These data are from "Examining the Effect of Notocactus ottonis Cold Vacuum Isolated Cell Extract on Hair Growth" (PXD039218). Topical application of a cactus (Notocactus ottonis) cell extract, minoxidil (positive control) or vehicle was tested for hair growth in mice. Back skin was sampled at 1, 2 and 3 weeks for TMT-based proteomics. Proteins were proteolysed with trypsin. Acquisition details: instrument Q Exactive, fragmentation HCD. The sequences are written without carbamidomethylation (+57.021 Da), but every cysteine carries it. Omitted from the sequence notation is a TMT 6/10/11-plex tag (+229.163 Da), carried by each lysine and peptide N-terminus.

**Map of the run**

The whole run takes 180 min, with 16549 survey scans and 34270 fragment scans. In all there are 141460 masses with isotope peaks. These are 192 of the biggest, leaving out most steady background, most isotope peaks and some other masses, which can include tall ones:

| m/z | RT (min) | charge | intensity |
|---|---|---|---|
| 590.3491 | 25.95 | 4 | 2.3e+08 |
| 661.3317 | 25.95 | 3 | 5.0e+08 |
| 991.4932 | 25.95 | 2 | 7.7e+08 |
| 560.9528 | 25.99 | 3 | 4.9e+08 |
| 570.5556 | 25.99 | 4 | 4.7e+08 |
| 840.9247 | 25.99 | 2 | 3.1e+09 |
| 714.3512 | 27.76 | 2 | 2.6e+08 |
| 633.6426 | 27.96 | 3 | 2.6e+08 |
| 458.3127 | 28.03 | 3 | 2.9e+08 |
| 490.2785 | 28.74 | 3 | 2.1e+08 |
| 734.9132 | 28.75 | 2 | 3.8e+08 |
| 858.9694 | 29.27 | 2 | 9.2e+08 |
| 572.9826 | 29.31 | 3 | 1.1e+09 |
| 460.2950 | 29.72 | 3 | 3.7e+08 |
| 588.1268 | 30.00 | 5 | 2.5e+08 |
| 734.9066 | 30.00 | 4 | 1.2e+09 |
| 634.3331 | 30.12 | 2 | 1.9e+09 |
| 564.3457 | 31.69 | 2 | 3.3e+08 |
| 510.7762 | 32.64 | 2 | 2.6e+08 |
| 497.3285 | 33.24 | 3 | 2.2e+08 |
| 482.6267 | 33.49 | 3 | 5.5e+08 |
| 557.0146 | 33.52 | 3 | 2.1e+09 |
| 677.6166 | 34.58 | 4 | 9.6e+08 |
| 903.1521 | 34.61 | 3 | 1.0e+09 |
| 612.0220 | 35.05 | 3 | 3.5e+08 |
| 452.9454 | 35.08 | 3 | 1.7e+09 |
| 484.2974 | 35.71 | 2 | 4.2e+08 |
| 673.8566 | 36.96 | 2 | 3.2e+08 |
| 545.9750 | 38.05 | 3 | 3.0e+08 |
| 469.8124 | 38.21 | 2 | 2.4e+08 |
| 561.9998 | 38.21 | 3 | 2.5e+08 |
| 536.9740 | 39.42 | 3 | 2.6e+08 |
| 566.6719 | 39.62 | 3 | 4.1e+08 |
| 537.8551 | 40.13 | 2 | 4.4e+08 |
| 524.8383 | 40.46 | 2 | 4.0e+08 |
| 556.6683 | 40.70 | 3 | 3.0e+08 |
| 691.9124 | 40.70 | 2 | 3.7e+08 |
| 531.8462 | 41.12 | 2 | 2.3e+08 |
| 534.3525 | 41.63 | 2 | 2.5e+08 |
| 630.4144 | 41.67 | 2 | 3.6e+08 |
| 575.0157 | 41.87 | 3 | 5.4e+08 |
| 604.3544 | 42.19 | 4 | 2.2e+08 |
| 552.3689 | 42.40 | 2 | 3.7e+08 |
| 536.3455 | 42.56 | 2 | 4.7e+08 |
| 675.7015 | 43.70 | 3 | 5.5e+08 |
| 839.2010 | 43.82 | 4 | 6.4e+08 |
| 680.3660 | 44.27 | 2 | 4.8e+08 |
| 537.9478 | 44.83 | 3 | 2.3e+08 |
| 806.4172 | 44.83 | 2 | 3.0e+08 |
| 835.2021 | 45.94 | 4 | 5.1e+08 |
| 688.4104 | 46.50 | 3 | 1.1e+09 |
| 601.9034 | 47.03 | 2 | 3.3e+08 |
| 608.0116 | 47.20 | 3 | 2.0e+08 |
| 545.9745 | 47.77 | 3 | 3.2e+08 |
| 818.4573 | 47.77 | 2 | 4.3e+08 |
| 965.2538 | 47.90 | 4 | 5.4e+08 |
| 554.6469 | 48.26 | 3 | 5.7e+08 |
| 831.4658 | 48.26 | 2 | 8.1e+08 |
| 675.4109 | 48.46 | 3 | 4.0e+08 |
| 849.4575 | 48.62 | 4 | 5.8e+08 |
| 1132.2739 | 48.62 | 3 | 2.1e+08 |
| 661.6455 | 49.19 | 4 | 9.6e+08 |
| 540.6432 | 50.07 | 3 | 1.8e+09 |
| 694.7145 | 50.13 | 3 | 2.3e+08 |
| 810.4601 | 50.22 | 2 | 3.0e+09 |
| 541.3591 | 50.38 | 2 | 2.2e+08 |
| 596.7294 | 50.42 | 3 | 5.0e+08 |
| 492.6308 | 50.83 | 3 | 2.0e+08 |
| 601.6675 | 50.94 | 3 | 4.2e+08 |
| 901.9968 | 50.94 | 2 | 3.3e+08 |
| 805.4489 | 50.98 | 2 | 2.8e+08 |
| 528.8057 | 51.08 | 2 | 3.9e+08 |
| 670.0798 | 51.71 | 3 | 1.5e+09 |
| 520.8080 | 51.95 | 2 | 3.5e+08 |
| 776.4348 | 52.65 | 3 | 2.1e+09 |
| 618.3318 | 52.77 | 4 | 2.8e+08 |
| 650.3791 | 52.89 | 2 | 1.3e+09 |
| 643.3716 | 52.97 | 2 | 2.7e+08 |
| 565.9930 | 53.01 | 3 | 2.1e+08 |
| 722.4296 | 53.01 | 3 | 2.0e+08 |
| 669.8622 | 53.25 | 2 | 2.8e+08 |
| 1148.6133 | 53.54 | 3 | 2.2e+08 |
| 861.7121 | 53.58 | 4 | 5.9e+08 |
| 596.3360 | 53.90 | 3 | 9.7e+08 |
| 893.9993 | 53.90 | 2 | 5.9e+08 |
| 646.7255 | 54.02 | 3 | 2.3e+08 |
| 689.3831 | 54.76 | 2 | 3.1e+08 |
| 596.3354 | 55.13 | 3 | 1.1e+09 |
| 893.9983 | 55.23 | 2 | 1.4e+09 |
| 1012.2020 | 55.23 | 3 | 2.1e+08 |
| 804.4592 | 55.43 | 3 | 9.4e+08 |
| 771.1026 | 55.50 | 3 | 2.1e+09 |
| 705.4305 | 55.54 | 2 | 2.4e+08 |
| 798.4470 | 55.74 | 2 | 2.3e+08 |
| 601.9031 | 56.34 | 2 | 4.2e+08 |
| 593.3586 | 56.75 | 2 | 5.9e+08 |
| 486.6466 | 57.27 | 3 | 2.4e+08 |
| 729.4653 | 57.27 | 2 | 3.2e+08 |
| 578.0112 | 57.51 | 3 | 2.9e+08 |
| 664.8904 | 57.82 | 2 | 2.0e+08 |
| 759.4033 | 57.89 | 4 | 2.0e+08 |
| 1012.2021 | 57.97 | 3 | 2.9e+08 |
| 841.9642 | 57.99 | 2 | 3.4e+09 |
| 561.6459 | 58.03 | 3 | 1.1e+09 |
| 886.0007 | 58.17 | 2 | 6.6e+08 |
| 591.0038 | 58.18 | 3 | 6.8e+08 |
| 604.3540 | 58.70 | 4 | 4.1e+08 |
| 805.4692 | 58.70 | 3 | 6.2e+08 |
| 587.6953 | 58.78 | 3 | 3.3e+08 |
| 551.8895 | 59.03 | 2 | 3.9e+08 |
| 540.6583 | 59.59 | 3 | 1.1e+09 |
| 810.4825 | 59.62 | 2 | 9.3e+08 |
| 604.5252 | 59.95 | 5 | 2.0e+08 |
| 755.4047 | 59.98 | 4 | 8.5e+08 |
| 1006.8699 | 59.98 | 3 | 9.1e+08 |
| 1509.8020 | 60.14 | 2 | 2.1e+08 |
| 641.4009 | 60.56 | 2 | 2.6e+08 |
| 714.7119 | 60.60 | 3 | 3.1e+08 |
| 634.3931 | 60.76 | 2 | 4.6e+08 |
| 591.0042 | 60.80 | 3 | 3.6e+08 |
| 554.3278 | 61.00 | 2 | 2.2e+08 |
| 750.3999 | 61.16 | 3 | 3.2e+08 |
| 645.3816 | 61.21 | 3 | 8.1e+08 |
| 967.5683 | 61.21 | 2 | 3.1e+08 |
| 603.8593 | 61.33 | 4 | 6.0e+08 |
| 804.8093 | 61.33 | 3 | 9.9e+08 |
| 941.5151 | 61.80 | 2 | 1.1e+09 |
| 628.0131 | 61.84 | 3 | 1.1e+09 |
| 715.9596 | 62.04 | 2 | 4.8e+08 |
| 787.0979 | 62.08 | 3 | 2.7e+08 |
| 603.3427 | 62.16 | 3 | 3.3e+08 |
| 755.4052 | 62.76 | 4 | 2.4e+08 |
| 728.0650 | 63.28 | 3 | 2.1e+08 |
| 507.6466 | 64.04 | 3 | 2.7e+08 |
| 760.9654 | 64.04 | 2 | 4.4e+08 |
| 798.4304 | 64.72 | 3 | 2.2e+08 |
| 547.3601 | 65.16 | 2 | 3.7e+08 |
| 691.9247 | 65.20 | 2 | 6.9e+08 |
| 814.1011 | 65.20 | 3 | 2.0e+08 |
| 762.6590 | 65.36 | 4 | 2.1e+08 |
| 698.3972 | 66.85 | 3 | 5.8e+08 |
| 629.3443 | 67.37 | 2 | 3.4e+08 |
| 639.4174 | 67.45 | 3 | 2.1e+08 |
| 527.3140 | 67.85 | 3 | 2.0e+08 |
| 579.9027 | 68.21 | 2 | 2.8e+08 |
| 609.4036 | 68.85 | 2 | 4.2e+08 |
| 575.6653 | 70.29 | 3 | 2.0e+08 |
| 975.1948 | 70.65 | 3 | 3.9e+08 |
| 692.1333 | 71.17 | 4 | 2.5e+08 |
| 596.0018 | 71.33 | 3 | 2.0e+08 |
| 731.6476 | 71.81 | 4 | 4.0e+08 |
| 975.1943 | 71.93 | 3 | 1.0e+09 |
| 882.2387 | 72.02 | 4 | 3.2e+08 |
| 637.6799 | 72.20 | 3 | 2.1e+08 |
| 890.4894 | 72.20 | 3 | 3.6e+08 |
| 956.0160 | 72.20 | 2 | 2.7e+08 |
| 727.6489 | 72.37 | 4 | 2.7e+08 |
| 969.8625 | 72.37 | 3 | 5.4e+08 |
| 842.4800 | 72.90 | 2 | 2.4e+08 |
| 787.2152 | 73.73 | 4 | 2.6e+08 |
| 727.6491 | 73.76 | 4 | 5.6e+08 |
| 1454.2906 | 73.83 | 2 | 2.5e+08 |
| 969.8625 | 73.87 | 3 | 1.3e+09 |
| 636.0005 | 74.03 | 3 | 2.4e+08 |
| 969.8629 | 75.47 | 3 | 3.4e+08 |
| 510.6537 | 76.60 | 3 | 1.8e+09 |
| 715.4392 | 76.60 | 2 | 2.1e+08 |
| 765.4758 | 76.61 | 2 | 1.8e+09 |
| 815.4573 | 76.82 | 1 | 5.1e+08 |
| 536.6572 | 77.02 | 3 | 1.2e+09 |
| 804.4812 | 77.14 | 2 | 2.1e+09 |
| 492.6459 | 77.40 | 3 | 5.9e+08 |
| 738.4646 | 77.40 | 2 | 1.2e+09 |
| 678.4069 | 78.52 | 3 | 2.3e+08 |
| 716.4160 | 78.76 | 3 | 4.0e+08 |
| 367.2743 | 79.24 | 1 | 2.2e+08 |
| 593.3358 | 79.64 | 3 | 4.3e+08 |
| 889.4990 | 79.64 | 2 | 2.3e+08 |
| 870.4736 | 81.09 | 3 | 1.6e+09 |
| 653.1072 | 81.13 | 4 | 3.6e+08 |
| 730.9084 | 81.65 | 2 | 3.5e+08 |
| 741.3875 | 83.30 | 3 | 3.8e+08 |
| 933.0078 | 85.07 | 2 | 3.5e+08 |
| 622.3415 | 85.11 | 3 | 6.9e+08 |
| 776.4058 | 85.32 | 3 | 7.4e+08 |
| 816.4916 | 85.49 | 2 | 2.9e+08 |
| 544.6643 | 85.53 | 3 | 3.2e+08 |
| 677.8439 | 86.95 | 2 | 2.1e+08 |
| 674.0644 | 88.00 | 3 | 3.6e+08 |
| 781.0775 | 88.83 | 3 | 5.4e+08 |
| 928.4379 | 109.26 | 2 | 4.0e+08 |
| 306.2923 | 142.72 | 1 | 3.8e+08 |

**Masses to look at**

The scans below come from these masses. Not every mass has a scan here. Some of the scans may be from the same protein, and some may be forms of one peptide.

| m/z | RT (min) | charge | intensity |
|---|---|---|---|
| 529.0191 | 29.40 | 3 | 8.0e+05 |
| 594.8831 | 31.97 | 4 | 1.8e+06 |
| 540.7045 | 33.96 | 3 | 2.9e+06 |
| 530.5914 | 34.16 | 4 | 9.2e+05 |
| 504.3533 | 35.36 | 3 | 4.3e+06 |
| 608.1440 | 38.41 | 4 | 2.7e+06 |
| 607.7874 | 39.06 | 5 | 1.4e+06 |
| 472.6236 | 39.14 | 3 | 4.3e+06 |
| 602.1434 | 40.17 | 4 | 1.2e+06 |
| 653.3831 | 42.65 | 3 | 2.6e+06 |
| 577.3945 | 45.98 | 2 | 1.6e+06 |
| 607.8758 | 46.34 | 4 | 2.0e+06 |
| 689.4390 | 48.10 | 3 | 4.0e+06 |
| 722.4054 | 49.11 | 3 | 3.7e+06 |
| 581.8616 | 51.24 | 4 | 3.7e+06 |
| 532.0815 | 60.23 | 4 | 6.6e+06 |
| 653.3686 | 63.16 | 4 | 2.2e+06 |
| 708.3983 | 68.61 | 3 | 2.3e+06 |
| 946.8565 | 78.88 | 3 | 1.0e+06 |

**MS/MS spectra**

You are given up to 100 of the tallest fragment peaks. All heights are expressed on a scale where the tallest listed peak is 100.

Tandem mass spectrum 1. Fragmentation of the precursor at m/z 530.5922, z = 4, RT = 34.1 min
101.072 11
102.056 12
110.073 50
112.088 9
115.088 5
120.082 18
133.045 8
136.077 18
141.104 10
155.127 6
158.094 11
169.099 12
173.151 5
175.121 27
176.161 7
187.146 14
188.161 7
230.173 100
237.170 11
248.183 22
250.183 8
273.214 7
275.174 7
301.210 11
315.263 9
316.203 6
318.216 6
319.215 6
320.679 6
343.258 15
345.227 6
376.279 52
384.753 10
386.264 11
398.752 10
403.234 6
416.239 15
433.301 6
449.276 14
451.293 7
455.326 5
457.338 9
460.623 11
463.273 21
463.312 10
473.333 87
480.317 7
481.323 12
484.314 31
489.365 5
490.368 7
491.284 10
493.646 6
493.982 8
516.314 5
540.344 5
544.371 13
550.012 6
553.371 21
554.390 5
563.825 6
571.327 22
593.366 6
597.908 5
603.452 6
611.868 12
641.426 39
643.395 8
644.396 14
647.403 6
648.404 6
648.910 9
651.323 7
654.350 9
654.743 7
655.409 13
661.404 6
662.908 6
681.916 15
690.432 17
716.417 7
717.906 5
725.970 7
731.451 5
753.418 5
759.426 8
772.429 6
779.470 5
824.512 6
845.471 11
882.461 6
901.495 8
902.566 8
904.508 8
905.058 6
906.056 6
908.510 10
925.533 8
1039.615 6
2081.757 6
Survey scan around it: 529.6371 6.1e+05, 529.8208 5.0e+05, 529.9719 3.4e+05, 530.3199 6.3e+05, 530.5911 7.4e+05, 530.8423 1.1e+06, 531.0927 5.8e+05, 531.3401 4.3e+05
Fragment ions: [(230.173, "intact tag"), (473.333, "y2"), (376.279, "y1"), (641.426, "y4"), (463.273, "b6++"), (553.371, "b3-NH3"), (690.432, "b8++"), (681.916, "b8-NH3++"), (343.258, "b1"), (544.371, "y3"), (102.056, "immonium E"), (460.623, "b8+++"), (237.170, "y2++"), (398.752, "b5++"), (908.510, "b6-NH3"), (112.088, "immonium R-NH3"), (315.263, "a1"), (925.533, "b6"), (250.183, "b2++"), (493.982, "b9+++ iso1"), (493.646, "b9+++"), (597.908, "y7++"), (554.390, "int(PKV)"), (731.451, "b9-NH3++"), (779.470, "b5-NH3"), (455.326, "y2-H2O")]
Proposed peptides:
1) IRAPEEPKVPAPK | confident, 99%
From: Titin (Ttn, A2ASS6, Mus musculus)

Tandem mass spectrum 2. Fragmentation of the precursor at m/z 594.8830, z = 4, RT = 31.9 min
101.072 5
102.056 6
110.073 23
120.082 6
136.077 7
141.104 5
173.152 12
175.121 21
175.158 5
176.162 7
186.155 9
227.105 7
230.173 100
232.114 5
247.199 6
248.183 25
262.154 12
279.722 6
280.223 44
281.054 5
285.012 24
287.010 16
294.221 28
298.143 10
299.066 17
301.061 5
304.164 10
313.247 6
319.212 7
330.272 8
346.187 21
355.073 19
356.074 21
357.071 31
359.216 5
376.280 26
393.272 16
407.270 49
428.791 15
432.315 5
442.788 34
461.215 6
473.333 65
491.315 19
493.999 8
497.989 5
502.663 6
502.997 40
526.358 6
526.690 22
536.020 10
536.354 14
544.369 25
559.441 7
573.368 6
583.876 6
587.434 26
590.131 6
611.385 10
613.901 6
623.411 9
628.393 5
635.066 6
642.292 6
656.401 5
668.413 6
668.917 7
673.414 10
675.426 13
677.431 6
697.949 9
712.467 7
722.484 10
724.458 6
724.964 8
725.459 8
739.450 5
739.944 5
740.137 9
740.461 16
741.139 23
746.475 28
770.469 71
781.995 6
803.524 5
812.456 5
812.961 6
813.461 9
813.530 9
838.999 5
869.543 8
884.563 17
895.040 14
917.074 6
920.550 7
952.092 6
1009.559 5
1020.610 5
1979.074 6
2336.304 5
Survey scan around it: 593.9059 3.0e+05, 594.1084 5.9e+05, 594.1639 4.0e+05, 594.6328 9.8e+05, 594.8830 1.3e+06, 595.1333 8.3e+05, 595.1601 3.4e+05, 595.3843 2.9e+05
Fragment ions: [(230.173, "intact tag"), (770.469, "y5"), (473.333, "y2"), (407.270, "b3++"), (502.997, "b8+++"), (442.788, "b4++"), (746.475, "y10++"), (294.221, "b1++"), (587.434, "b1"), (376.280, "y1"), (544.369, "y3"), (491.315, "b5++"), (884.563, "b4"), (895.040, "y13++"), (536.354, "b9+++ iso1"), (673.414, "y4"), (611.385, "b11+++"), (298.143, "int(PEA)"), (536.020, "b9+++"), (722.484, "int(PPAKV)"), (623.411, "int(PPAK)"), (697.949, "y9++"), (813.530, "b3"), (869.543, "y6"), (559.441, "a1"), (635.066, "b12+++"), (952.092, "b12++"), (613.901, "y7++"), (102.056, "immonium E"), (590.131, "precursor-H2O++++"), (781.995, "y11++"), (526.358, "y3-H2O"), (497.989, "y10+++"), (803.524, "b9++")]
Proposed peptides:
1) KPEAPPAKVPEAPK via the M+1 peak | confident, 99%
From: Titin (Ttn, A2ASS6, Mus musculus)

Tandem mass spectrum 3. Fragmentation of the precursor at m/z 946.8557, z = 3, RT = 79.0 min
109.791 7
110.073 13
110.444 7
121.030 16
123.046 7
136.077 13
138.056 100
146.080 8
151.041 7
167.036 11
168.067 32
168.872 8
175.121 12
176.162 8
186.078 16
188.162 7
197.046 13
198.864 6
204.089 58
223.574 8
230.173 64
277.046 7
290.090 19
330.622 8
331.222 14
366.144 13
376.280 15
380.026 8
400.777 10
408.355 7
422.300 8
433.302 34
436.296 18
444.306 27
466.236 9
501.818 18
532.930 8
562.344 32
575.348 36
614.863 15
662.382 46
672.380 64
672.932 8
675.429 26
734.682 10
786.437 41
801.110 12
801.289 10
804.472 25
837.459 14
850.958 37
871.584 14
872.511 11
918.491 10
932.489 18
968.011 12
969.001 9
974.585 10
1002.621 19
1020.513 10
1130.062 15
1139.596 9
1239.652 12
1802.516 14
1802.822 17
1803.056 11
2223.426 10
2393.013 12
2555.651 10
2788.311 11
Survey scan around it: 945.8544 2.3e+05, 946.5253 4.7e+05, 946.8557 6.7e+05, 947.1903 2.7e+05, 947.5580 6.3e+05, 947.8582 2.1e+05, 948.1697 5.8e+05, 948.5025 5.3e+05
Fragment ions: [(230.173, "intact tag"), (672.380, "b8++"), (786.437, "b10++"), (850.958, "b11++"), (433.302, "y2"), (562.344, "y3"), (675.429, "y4"), (804.472, "y5"), (1002.621, "b5"), (436.296, "b4++"), (932.489, "b12++"), (501.818, "b5++"), (376.280, "y1"), (614.863, "b7++"), (871.584, "b4"), (136.077, "immonium Y"), (968.011, "b13++"), (974.585, "y7"), (400.777, "b3++")]
Proposed peptides:
1) VKNAMPEDIDEYAVEIEGK via the M+1 peak | confident, 99%
From: Titin (Ttn, A2ASS6, Mus musculus)

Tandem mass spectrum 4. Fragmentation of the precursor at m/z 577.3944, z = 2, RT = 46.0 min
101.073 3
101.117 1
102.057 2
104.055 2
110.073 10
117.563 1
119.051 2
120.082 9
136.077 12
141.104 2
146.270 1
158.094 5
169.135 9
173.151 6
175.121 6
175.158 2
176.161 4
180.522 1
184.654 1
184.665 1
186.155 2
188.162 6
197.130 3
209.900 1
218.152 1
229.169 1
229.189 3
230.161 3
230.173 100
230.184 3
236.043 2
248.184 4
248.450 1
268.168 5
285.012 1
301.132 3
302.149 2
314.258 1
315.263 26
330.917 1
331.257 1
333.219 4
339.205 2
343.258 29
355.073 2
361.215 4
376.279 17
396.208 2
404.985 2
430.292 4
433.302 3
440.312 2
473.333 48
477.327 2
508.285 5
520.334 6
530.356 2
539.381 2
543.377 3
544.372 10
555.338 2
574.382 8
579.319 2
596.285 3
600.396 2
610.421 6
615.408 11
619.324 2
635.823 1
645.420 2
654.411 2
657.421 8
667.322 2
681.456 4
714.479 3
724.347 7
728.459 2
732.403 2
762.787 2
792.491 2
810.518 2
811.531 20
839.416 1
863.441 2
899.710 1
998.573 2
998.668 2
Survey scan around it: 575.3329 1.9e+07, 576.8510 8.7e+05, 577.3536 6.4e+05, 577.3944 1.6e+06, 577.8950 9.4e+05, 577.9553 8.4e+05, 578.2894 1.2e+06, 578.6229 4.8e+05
Fragment ions: [(230.173, "intact tag"), (473.333, "y2"), (343.258, "b1"), (315.263, "a1"), (811.531, "y6"), (376.279, "y1"), (615.408, "y4"), (544.372, "y3"), (610.421, "b4"), (268.168, "int(PVA)"), (681.456, "b5"), (714.479, "y5"), (539.381, "b3"), (440.312, "b2"), (339.205, "int(PVAA)")]
Proposed peptides:
1) LPVAAPK | confident, 99%
From: Titin (Ttn, A2ASS6, Mus musculus)

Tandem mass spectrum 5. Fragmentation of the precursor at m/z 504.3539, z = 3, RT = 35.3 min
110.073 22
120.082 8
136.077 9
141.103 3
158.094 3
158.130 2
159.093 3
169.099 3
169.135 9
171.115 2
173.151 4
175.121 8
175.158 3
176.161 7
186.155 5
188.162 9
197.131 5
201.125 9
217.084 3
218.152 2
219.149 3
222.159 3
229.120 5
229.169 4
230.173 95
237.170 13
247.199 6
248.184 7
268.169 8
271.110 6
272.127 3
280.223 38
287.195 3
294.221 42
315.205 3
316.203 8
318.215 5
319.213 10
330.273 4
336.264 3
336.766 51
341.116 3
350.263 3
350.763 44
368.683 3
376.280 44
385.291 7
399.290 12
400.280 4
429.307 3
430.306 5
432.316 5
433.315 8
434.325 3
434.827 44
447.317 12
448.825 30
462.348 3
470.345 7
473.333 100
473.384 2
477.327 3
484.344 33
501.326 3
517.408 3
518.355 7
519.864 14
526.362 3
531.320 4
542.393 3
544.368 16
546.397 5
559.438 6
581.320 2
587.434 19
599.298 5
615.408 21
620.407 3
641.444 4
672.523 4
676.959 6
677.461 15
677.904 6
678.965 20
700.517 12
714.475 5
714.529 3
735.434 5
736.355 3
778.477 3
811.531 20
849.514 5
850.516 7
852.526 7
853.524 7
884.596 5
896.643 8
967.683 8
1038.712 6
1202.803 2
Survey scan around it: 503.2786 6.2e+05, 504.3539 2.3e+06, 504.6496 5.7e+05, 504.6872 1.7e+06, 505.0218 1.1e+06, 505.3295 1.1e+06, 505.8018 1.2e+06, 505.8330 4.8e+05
Relative to scan 4, this peptide measures about 357.27 Da heavier. The peaks in common include scan 4's y1, y2, y3, y4, y5 and y6. Moved by the same mass: that scan's b1 to 700.517 (b2 here), b3 to 896.643 (b4 here), b4 to 967.683 (b5 here), b5 to 1038.712 (b6 here).
Fragment ions: [(473.333, "y2"), (230.173, "intact tag"), (350.763, "b2++"), (376.280, "y1"), (294.221, "b1++"), (484.344, "b5++"), (448.825, "b4++"), (615.408, "y4"), (811.531, "y6"), (587.434, "b1"), (544.368, "y3"), (519.864, "b6++"), (237.170, "y2++"), (700.517, "b2"), (399.290, "b3++"), (169.135, "int(PV-CO)"), (268.169, "int(PVA)"), (967.683, "b5"), (896.643, "b4"), (559.438, "a1"), (1038.712, "b6"), (714.475, "y5"), (197.131, "int(PV)"), (672.523, "a2"), (141.103, "int(AP-CO)"), (169.099, "int(AP)"), (526.362, "y3-H2O"), (171.115, "int(VA)")]
Proposed peptides:
1) KLPVAAPK | confident, 99%
From: Titin (Ttn, A2ASS6, Mus musculus)

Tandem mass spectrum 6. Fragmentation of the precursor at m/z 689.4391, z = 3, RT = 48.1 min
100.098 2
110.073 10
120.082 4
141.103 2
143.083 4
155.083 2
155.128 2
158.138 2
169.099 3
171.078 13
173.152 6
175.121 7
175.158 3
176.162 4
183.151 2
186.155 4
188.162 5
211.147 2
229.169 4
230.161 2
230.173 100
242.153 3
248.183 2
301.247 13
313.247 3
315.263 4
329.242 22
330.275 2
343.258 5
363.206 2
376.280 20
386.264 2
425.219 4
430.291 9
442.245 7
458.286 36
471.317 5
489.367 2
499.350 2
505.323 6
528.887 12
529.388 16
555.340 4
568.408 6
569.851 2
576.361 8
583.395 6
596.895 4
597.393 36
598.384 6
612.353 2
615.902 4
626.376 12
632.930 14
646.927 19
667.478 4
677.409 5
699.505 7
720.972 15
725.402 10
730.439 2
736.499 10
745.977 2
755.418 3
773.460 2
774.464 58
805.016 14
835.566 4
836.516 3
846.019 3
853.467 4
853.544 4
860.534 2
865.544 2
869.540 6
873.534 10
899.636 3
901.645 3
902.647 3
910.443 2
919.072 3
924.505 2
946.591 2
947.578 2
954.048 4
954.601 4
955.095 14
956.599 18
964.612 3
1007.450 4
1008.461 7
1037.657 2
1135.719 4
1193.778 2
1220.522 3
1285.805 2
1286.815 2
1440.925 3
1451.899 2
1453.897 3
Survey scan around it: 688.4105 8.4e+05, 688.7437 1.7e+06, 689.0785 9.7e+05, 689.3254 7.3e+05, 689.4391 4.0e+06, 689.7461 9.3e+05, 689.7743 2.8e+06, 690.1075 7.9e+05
Fragment ions: [(230.173, "intact tag"), (774.464, "y5"), (458.286, "b2"), (597.393, "b7++"), (329.242, "b1"), (376.280, "y1"), (646.927, "b8++"), (720.972, "y9++"), (805.016, "y11++"), (301.247, "a1"), (626.376, "b4"), (736.499, "int(PAPLK)"), (873.534, "y6"), (430.291, "a2"), (576.361, "y3"), (598.384, "a4"), (505.323, "y2"), (869.540, "y12++"), (568.408, "int(PLK)"), (677.409, "y4"), (835.566, "int(PAPLKV)"), (615.902, "y7++"), (555.340, "b3"), (667.478, "int(PLKV)"), (836.516, "b6"), (846.019, "b12++"), (169.099, "int(PA)"), (1440.925, "y9"), (860.534, "y12-H2O++"), (1193.778, "b7"), (211.147, "int(PL)"), (745.977, "b10++"), (141.103, "int(PA-CO)"), (183.151, "int(PL-CO)")]
Proposed peptides:
1) VEPAPLKVPTAEK | confident, 99%
From: Titin (Ttn, A2ASS6, Mus musculus)

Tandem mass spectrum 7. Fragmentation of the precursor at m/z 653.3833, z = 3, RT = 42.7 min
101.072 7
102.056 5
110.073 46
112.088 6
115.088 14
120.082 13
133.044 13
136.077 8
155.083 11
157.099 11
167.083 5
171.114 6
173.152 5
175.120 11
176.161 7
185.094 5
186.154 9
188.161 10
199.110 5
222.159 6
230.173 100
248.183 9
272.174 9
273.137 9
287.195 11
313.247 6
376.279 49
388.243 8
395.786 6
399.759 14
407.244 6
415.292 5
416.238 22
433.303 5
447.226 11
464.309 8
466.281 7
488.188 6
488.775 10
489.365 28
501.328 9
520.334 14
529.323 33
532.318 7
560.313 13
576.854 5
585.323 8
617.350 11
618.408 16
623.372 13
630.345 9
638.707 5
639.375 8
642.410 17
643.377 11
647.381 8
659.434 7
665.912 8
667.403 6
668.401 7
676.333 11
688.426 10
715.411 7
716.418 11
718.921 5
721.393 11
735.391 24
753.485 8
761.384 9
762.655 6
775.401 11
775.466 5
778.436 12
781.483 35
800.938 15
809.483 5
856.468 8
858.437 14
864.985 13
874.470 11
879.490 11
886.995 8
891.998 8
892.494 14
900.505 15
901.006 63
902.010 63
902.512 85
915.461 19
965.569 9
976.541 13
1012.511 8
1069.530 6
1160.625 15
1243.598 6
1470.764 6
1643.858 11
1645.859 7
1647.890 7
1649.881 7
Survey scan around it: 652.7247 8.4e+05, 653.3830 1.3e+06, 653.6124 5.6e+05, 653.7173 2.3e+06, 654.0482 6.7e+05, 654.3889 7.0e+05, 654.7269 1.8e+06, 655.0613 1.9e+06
Fragment ions: [(230.173, "intact tag"), (376.279, "y1"), (781.483, "b5-NH3"), (529.323, "b3"), (489.365, "y2"), (735.391, "b11++"), (416.238, "b2"), (642.410, "b4"), (618.408, "y3"), (1160.625, "y8"), (399.759, "b5++"), (976.541, "y6"), (133.044, "immonium C(cam)"), (778.436, "y4"), (879.490, "y5"), (287.195, "b1"), (488.775, "y6++"), (965.569, "b7-NH3"), (501.328, "a3"), (647.381, "precursor-H2O+++"), (388.243, "a2"), (715.411, "y10++"), (488.188, "int(PTCE)"), (112.088, "immonium R-NH3"), (102.056, "immonium E")]
Proposed peptides:
1) GELLRPSPTCEIK | confident, 99%
From: Titin (Ttn, A2ASS6, Mus musculus)

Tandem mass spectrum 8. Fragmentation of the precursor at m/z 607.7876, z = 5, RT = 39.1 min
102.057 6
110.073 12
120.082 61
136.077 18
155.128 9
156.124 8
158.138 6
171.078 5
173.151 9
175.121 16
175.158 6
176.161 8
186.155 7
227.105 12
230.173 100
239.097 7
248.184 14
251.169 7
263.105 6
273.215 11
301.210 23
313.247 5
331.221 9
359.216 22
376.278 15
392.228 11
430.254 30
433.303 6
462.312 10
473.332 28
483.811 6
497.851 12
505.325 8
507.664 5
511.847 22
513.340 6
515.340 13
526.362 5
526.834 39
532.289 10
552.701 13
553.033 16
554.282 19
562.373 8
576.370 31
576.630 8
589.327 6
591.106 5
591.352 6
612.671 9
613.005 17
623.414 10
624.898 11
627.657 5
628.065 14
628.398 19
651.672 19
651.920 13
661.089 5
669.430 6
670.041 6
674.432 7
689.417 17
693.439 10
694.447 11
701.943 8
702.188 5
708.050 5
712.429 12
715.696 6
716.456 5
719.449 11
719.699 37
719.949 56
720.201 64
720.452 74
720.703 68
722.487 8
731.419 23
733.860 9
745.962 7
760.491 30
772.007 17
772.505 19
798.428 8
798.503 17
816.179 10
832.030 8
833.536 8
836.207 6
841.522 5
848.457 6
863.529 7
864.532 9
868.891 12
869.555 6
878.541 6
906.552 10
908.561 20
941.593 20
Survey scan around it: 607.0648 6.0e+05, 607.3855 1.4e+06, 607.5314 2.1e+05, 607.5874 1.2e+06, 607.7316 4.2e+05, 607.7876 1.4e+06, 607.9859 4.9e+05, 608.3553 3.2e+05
Fragment ions: [(230.173, "intact tag"), (526.834, "b6++"), (576.370, "b7++"), (430.254, "b2"), (731.419, "y4"), (359.216, "b1"), (941.593, "y10++"), (772.505, "y7++ iso1"), (628.398, "y10+++ iso1"), (689.417, "b9++"), (772.007, "y7++"), (553.033, "y8+++ iso1"), (376.278, "y1"), (628.065, "y10+++"), (552.701, "y8+++"), (624.898, "b8++"), (331.221, "a1"), (505.325, "y2"), (745.962, "b10++"), (102.057, "immonium E"), (836.207, "y14+++"), (661.089, "y11+++")]
Proposed peptides:
1) EAPPAKVPEIPKKPEEK via the M+2 peak | confident, 99%
From: Titin (Ttn, A2ASS6, Mus musculus)

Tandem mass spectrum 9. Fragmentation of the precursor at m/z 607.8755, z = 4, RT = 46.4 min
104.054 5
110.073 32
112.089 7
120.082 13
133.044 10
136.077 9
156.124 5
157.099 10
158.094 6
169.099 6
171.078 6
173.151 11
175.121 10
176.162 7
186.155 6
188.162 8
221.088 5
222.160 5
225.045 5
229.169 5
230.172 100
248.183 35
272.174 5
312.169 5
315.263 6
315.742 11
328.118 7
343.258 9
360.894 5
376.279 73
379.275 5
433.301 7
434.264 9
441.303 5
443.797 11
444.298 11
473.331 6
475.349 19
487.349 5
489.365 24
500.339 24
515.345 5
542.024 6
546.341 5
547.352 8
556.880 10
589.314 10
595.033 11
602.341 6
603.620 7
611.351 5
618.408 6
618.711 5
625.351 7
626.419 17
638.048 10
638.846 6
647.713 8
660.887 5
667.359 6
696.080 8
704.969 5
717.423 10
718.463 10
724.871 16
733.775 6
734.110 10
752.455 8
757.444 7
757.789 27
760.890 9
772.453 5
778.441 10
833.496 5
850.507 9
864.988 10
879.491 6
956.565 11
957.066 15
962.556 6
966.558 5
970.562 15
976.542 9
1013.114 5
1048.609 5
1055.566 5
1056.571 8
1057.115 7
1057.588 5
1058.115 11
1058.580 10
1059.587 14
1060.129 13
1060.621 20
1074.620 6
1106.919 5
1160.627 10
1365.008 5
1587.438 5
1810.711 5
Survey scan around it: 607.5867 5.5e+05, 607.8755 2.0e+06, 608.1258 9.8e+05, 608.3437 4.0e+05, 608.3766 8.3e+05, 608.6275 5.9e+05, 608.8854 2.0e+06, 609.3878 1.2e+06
Against scan 7, this peptide measures about 470.34 Da heavier. The peaks in common include scan 7's y1, y2, y3, y4, y5, y6 and y8. Moved by the same mass, divided by the ion's charge: scan 7's b11++ to 970.562 (b13++ here).
Fragment ions: [(230.172, "intact tag"), (376.279, "y1"), (489.365, "y2"), (500.339, "b5++"), (626.419, "b7-NH3++"), (970.562, "b13++"), (444.298, "b4++ iso1"), (443.797, "b4++"), (718.463, "b9-NH3++"), (864.988, "y13++"), (1160.627, "y8"), (556.880, "b6++"), (133.044, "immonium C(cam)"), (778.441, "y4"), (343.258, "b1"), (976.542, "y6"), (696.080, "y14+++"), (112.089, "immonium R-NH3"), (603.620, "precursor-NH3++++"), (315.263, "a1"), (618.408, "y3"), (879.491, "y5"), (379.275, "b3++")]
Proposed peptides:
1) LKGELLRPSPTCEIK | confident, 99%
From: Titin (Ttn, A2ASS6, Mus musculus)

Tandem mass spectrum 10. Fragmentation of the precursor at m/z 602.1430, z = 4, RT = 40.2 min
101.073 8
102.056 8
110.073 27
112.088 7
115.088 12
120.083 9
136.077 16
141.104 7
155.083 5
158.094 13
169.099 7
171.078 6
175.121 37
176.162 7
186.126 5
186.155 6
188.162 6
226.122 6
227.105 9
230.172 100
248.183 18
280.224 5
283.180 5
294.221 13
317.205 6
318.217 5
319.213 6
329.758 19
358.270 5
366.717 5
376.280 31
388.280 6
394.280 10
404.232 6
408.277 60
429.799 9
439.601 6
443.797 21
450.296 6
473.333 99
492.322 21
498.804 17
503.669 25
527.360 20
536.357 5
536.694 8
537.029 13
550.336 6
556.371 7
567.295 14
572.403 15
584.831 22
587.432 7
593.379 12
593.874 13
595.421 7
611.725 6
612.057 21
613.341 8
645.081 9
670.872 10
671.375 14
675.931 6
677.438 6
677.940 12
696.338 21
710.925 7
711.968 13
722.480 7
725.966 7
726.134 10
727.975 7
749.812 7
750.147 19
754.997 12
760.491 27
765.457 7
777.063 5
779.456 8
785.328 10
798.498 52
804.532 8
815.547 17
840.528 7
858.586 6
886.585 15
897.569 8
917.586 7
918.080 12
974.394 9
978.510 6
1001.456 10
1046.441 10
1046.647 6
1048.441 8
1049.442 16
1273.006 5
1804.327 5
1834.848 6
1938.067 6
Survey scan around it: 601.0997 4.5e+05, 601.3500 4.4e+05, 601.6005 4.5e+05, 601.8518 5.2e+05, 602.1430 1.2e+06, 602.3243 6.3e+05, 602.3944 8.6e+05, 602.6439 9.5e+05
Fragment ions: [(230.172, "intact tag"), (473.333, "y2"), (408.277, "b3++"), (798.498, "y5"), (376.280, "y1"), (760.491, "y10++"), (503.669, "b8+++"), (492.322, "b5++"), (612.057, "b11+++"), (443.797, "b4++"), (815.547, "b3"), (886.585, "b4"), (572.403, "y3"), (711.968, "y9++"), (537.029, "b9+++ iso1"), (294.221, "b1++"), (918.080, "b11++ iso1"), (754.997, "b8++"), (645.081, "b12+++"), (536.694, "b9+++"), (897.569, "y6"), (102.056, "immonium E"), (804.532, "b9++"), (587.432, "b1"), (722.480, "int(PPAKV)"), (917.586, "b11++"), (677.438, "b13+++"), (858.586, "a4"), (358.270, "y1-H2O")]
Proposed peptides:
1) KVEAPPAKVPEVPK | confident, 99%
From: Titin (Ttn, A2ASS6, Mus musculus)

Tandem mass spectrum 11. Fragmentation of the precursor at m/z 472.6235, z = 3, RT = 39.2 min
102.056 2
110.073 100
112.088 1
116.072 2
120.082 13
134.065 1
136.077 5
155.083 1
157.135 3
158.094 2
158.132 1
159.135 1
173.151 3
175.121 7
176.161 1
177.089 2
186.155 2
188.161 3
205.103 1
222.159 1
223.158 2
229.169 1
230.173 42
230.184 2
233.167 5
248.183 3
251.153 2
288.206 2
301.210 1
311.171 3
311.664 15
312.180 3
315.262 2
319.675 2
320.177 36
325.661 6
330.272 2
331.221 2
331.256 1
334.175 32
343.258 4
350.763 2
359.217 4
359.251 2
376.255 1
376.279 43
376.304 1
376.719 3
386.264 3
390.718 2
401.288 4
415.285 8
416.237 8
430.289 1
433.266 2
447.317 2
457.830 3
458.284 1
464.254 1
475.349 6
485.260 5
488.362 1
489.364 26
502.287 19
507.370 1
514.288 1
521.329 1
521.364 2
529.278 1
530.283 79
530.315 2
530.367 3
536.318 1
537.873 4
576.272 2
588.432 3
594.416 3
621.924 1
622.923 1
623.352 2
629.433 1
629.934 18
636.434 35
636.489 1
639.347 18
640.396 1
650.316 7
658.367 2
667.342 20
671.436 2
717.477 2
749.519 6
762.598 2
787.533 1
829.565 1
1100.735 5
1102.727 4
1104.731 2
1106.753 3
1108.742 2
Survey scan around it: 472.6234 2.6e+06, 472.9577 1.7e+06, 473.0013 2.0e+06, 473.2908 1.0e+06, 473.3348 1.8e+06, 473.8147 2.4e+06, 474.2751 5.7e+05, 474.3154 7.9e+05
Fragment ions: [(110.073, "immonium H"), (530.283, "b3"), (376.279, "y1"), (230.173, "intact tag"), (636.434, "y3"), (334.175, "b4++"), (489.364, "y2"), (667.342, "b4"), (502.287, "a3"), (639.347, "a4"), (120.082, "immonium F"), (416.237, "b2"), (650.316, "b4-NH3"), (325.661, "b4-NH3++"), (749.519, "y4"), (359.217, "b1"), (390.718, "b5++"), (223.158, "int(HL-CO)"), (331.221, "a1"), (102.056, "immonium E"), (359.251, "y1-NH3"), (251.153, "int(HL)"), (464.254, "b6++")]
Proposed peptides:
1) EGNHLFLK | confident, 99%
From: Titin (Ttn, A2ASS6, Mus musculus)

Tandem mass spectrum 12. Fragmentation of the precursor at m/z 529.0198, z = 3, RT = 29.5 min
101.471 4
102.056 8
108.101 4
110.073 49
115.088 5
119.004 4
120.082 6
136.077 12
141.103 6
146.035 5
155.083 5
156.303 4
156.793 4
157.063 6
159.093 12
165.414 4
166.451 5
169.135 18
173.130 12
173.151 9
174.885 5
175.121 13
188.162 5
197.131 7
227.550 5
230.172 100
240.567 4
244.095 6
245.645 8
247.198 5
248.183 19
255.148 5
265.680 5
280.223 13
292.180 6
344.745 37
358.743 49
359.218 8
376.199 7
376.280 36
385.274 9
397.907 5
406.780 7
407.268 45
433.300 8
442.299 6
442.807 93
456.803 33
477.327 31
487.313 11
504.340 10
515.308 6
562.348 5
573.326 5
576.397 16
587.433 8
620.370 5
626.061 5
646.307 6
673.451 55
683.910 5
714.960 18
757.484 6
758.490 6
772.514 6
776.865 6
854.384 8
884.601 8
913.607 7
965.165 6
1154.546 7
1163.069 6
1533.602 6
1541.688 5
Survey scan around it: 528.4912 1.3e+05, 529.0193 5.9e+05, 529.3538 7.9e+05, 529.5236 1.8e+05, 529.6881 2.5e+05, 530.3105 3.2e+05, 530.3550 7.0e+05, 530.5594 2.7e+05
Fragment ions: [(230.172, "intact tag"), (673.451, "y4"), (358.743, "b2++"), (407.268, "b3++"), (376.280, "y1"), (456.803, "b4++"), (477.327, "y2"), (576.397, "y3"), (102.056, "immonium E"), (587.433, "b1"), (772.514, "y5")]
Proposed peptides:
1) KEPVPVTK | confident, 99%
From: Titin (Ttn, A2ASS6, Mus musculus)

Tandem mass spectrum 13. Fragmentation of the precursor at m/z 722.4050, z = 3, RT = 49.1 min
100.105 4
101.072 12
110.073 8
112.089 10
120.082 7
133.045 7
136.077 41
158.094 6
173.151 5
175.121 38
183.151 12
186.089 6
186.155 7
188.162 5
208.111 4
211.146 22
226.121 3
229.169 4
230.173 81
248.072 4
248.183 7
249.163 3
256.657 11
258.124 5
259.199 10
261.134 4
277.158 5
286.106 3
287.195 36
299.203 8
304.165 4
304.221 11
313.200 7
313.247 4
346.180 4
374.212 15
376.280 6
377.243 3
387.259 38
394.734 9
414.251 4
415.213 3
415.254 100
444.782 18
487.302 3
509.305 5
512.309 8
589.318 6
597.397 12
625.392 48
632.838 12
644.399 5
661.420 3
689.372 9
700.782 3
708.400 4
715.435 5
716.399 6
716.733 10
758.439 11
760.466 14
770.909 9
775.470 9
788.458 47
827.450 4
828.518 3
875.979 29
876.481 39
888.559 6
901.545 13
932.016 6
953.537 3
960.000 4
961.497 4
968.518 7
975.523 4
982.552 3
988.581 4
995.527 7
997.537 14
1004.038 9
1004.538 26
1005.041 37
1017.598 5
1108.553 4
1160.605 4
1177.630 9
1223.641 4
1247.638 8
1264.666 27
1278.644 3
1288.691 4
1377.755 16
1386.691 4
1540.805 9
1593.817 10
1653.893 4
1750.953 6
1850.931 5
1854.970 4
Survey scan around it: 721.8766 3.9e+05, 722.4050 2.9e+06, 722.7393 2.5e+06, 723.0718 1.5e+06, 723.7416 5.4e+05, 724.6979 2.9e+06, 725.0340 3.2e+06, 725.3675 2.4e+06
Fragment ions: [(415.254, "b2"), (230.173, "intact tag"), (625.392, "b4"), (788.458, "b5"), (136.077, "immonium Y"), (876.481, "y12++ iso1"), (175.121, "y1"), (387.259, "a2"), (287.195, "b1"), (875.979, "y12++"), (1264.666, "y8"), (211.146, "int(PL)"), (444.782, "y5++"), (1377.755, "y9"), (374.212, "int(PLY)"), (760.466, "a5"), (901.545, "b6"), (597.397, "a4"), (183.151, "int(PL-CO)"), (632.838, "y8++"), (101.072, "immonium Q"), (758.439, "y4-NH3"), (112.089, "immonium R-NH3"), (716.733, "precursor-NH3+++"), (259.199, "a1"), (689.372, "y9++"), (775.470, "y4"), (770.909, "y10++"), (1540.805, "y10"), (1177.630, "y7"), (512.309, "b3"), (1247.638, "y8-NH3"), (133.045, "immonium C(cam)"), (888.559, "y5"), (1750.953, "y12"), (589.318, "y7++"), (158.094, "y1-NH3"), (716.399, "precursor-H2O+++"), (644.399, "y3-NH3"), (277.158, "int(LY)"), (1017.598, "y6"), (509.305, "y6++"), (1653.893, "y11"), (304.165, "y2"), (827.450, "y11++"), (988.581, "b7"), (248.072, "int(SC)"), (1160.605, "y7-NH3"), (249.163, "int(LY-CO)"), (661.420, "y3"), (226.121, "int(QP)")]
Proposed peptides:
1) GQPLYLSCELNKER | confident, 99%
From: Titin (Ttn, A2ASS6, Mus musculus)

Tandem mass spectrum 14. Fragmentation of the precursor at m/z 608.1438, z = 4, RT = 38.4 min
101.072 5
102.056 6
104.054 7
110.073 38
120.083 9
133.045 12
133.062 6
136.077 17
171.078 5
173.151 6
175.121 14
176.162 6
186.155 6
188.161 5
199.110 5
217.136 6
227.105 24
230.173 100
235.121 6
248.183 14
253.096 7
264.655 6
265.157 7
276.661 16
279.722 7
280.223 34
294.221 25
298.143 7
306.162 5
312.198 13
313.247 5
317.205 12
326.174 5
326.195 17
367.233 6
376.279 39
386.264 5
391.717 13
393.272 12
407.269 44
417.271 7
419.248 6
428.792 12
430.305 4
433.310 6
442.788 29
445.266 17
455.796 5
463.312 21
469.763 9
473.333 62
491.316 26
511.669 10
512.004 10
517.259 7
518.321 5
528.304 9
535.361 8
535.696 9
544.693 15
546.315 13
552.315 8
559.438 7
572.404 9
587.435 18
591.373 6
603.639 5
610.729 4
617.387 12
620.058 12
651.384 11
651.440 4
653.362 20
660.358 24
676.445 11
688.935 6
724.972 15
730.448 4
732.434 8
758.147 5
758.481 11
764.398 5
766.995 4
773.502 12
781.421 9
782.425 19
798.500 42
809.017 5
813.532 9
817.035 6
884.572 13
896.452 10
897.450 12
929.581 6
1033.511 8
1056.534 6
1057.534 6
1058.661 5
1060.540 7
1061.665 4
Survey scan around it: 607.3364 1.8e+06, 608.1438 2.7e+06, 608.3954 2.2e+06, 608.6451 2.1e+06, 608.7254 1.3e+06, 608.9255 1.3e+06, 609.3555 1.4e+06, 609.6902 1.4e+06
Fragment ions: [(230.173, "intact tag"), (473.333, "y2"), (407.269, "b3++"), (798.500, "y5"), (376.279, "y1"), (442.788, "b4++"), (491.316, "b5++"), (294.221, "b1++"), (587.435, "b1"), (544.693, "b9+++"), (724.972, "y9++"), (884.572, "b4"), (620.058, "b11+++"), (773.502, "y10++"), (758.481, "b8-NH3++"), (676.445, "y8++"), (512.004, "b8+++ iso1"), (511.669, "b8+++"), (572.404, "y3"), (813.532, "b3"), (559.438, "a1"), (298.143, "int(PEA)"), (102.056, "immonium E"), (929.581, "b11++"), (809.017, "y11++"), (326.174, "int(VPE)"), (603.639, "precursor-H2O++++"), (766.995, "b8++")]
Proposed peptides:
1) KPEAPPPKVPEVPK | confident, 99%
From: Titin (Ttn, A2ASS6, Mus musculus)
Likely interfering peptide: HQGVMVGMGQKDSYVGDEAQSK (5+, m/z 608.53): y2 463.312, b3 552.315, y3 591.373, b4 651.384, b5 782.425

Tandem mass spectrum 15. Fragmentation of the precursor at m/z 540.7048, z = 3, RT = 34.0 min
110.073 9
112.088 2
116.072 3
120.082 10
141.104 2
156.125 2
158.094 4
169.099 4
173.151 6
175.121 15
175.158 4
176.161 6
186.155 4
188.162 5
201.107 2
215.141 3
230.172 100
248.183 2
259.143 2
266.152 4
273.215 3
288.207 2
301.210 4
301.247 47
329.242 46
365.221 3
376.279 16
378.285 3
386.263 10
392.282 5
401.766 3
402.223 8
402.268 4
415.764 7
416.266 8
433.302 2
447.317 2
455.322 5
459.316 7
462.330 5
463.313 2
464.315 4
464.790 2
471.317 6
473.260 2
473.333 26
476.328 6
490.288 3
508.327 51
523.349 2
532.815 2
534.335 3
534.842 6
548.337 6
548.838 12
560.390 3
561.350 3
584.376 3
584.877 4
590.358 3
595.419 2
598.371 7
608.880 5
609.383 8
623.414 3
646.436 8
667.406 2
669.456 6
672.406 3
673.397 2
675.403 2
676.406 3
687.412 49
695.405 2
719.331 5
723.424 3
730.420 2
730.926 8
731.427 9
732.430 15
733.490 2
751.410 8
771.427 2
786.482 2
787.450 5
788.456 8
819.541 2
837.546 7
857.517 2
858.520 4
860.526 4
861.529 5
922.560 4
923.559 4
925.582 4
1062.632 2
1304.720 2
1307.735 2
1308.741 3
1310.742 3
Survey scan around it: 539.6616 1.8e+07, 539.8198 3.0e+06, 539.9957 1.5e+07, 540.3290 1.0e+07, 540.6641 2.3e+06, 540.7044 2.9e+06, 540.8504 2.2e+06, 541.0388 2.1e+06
Fragment ions: [(230.172, "intact tag"), (301.247, "a1"), (329.242, "b1"), (473.333, "y2"), (376.279, "y1"), (646.436, "y8++"), (837.546, "y6"), (476.328, "b5++"), (669.456, "y4"), (392.282, "b3++"), (455.322, "y2-H2O"), (266.152, "int(PAP)"), (365.221, "int(PAPV)"), (623.414, "int(PKPA)"), (819.541, "int(PKPAPV)")]
Proposed peptides:
1) VPKPAPVPK | fairly confident, 95%
From: Titin (Ttn, A2ASS6, Mus musculus)

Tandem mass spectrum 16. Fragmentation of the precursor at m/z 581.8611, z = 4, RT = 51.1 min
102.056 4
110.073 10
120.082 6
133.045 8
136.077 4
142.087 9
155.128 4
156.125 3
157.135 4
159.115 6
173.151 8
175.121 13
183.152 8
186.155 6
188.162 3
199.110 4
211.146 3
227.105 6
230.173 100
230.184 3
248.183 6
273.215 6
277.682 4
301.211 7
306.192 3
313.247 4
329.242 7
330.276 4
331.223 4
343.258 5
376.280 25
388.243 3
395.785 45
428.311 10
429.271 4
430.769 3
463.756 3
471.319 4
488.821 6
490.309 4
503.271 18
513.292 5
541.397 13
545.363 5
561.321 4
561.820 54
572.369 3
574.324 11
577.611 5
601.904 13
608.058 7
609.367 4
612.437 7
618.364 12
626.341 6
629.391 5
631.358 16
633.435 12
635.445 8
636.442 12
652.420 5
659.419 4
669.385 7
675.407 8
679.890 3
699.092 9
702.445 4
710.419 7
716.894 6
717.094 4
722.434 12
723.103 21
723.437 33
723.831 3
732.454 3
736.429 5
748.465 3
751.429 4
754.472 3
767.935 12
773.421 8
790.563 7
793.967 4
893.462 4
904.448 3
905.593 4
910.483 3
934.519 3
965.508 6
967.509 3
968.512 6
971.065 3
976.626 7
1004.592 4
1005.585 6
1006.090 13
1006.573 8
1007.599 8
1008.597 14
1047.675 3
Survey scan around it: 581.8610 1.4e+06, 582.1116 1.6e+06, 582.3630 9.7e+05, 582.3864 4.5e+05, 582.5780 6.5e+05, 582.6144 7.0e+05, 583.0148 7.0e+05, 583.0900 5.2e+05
Fragment ions: [(230.173, "intact tag"), (561.820, "b6++"), (395.785, "y3++"), (376.280, "y1"), (503.271, "b3"), (601.904, "y7++"), (618.364, "b7++"), (767.935, "b10++"), (675.407, "y12+++"), (1007.599, "b5"), (976.626, "y5"), (301.211, "b1"), (608.058, "y10+++"), (710.419, "b9++"), (790.563, "y3"), (120.082, "immonium F"), (273.215, "a1"), (488.821, "y5++"), (545.363, "y6++"), (577.611, "precursor-NH3++++"), (905.593, "y4"), (659.419, "y8++"), (388.243, "b2"), (430.769, "b4++")]
Proposed peptides:
1) ASDKFDIIADGKK | confident, 99%
From: Titin (Ttn, A2ASS6, Mus musculus)

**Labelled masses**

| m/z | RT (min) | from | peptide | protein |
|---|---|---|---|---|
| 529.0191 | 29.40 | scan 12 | KEPVPVTK | Ttn |
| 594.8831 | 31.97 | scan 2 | KPEAPPAKVPEAPK via the M+1 peak | Ttn |
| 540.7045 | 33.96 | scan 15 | VPKPAPVPK | Ttn |
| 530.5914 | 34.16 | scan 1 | IRAPEEPKVPAPK | Ttn |
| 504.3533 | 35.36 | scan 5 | KLPVAAPK | Ttn |
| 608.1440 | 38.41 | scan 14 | KPEAPPPKVPEVPK | Ttn |
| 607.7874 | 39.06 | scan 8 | EAPPAKVPEIPKKPEEK via the M+2 peak | Ttn |
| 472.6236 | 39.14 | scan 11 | EGNHLFLK | Ttn |
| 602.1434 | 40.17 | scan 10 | KVEAPPAKVPEVPK | Ttn |
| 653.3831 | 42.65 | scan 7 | GELLRPSPTCEIK | Ttn |
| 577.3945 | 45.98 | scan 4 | LPVAAPK | Ttn |
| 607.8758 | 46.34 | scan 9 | LKGELLRPSPTCEIK | Ttn |
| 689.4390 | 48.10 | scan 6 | VEPAPLKVPTAEK | Ttn |
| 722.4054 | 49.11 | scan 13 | GQPLYLSCELNKER | Ttn |
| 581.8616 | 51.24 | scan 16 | ASDKFDIIADGKK | Ttn |
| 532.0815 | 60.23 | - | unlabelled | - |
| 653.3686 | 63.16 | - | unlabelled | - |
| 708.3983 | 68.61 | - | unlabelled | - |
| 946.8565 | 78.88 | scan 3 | VKNAMPEDIDEYAVEIEGK via the M+1 peak | Ttn |

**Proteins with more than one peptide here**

- Scans 1, 2, 3, 4, 5, 6, 7, 8, 9, 10, 11, 12, 13, 14, 15 and 16: 16 peptides of Titin (Ttn, A2ASS6, Mus musculus). These scans cover residues 10876-10892, 10956-10969, 11083-11091, 11417-11429, 11779-11792, 11827-11834, 12513-12526, 12559-12566, 12709-12721, 13016-13029, 13147-13173, 13220-13234 and 13315-13327 of its 35213 residues.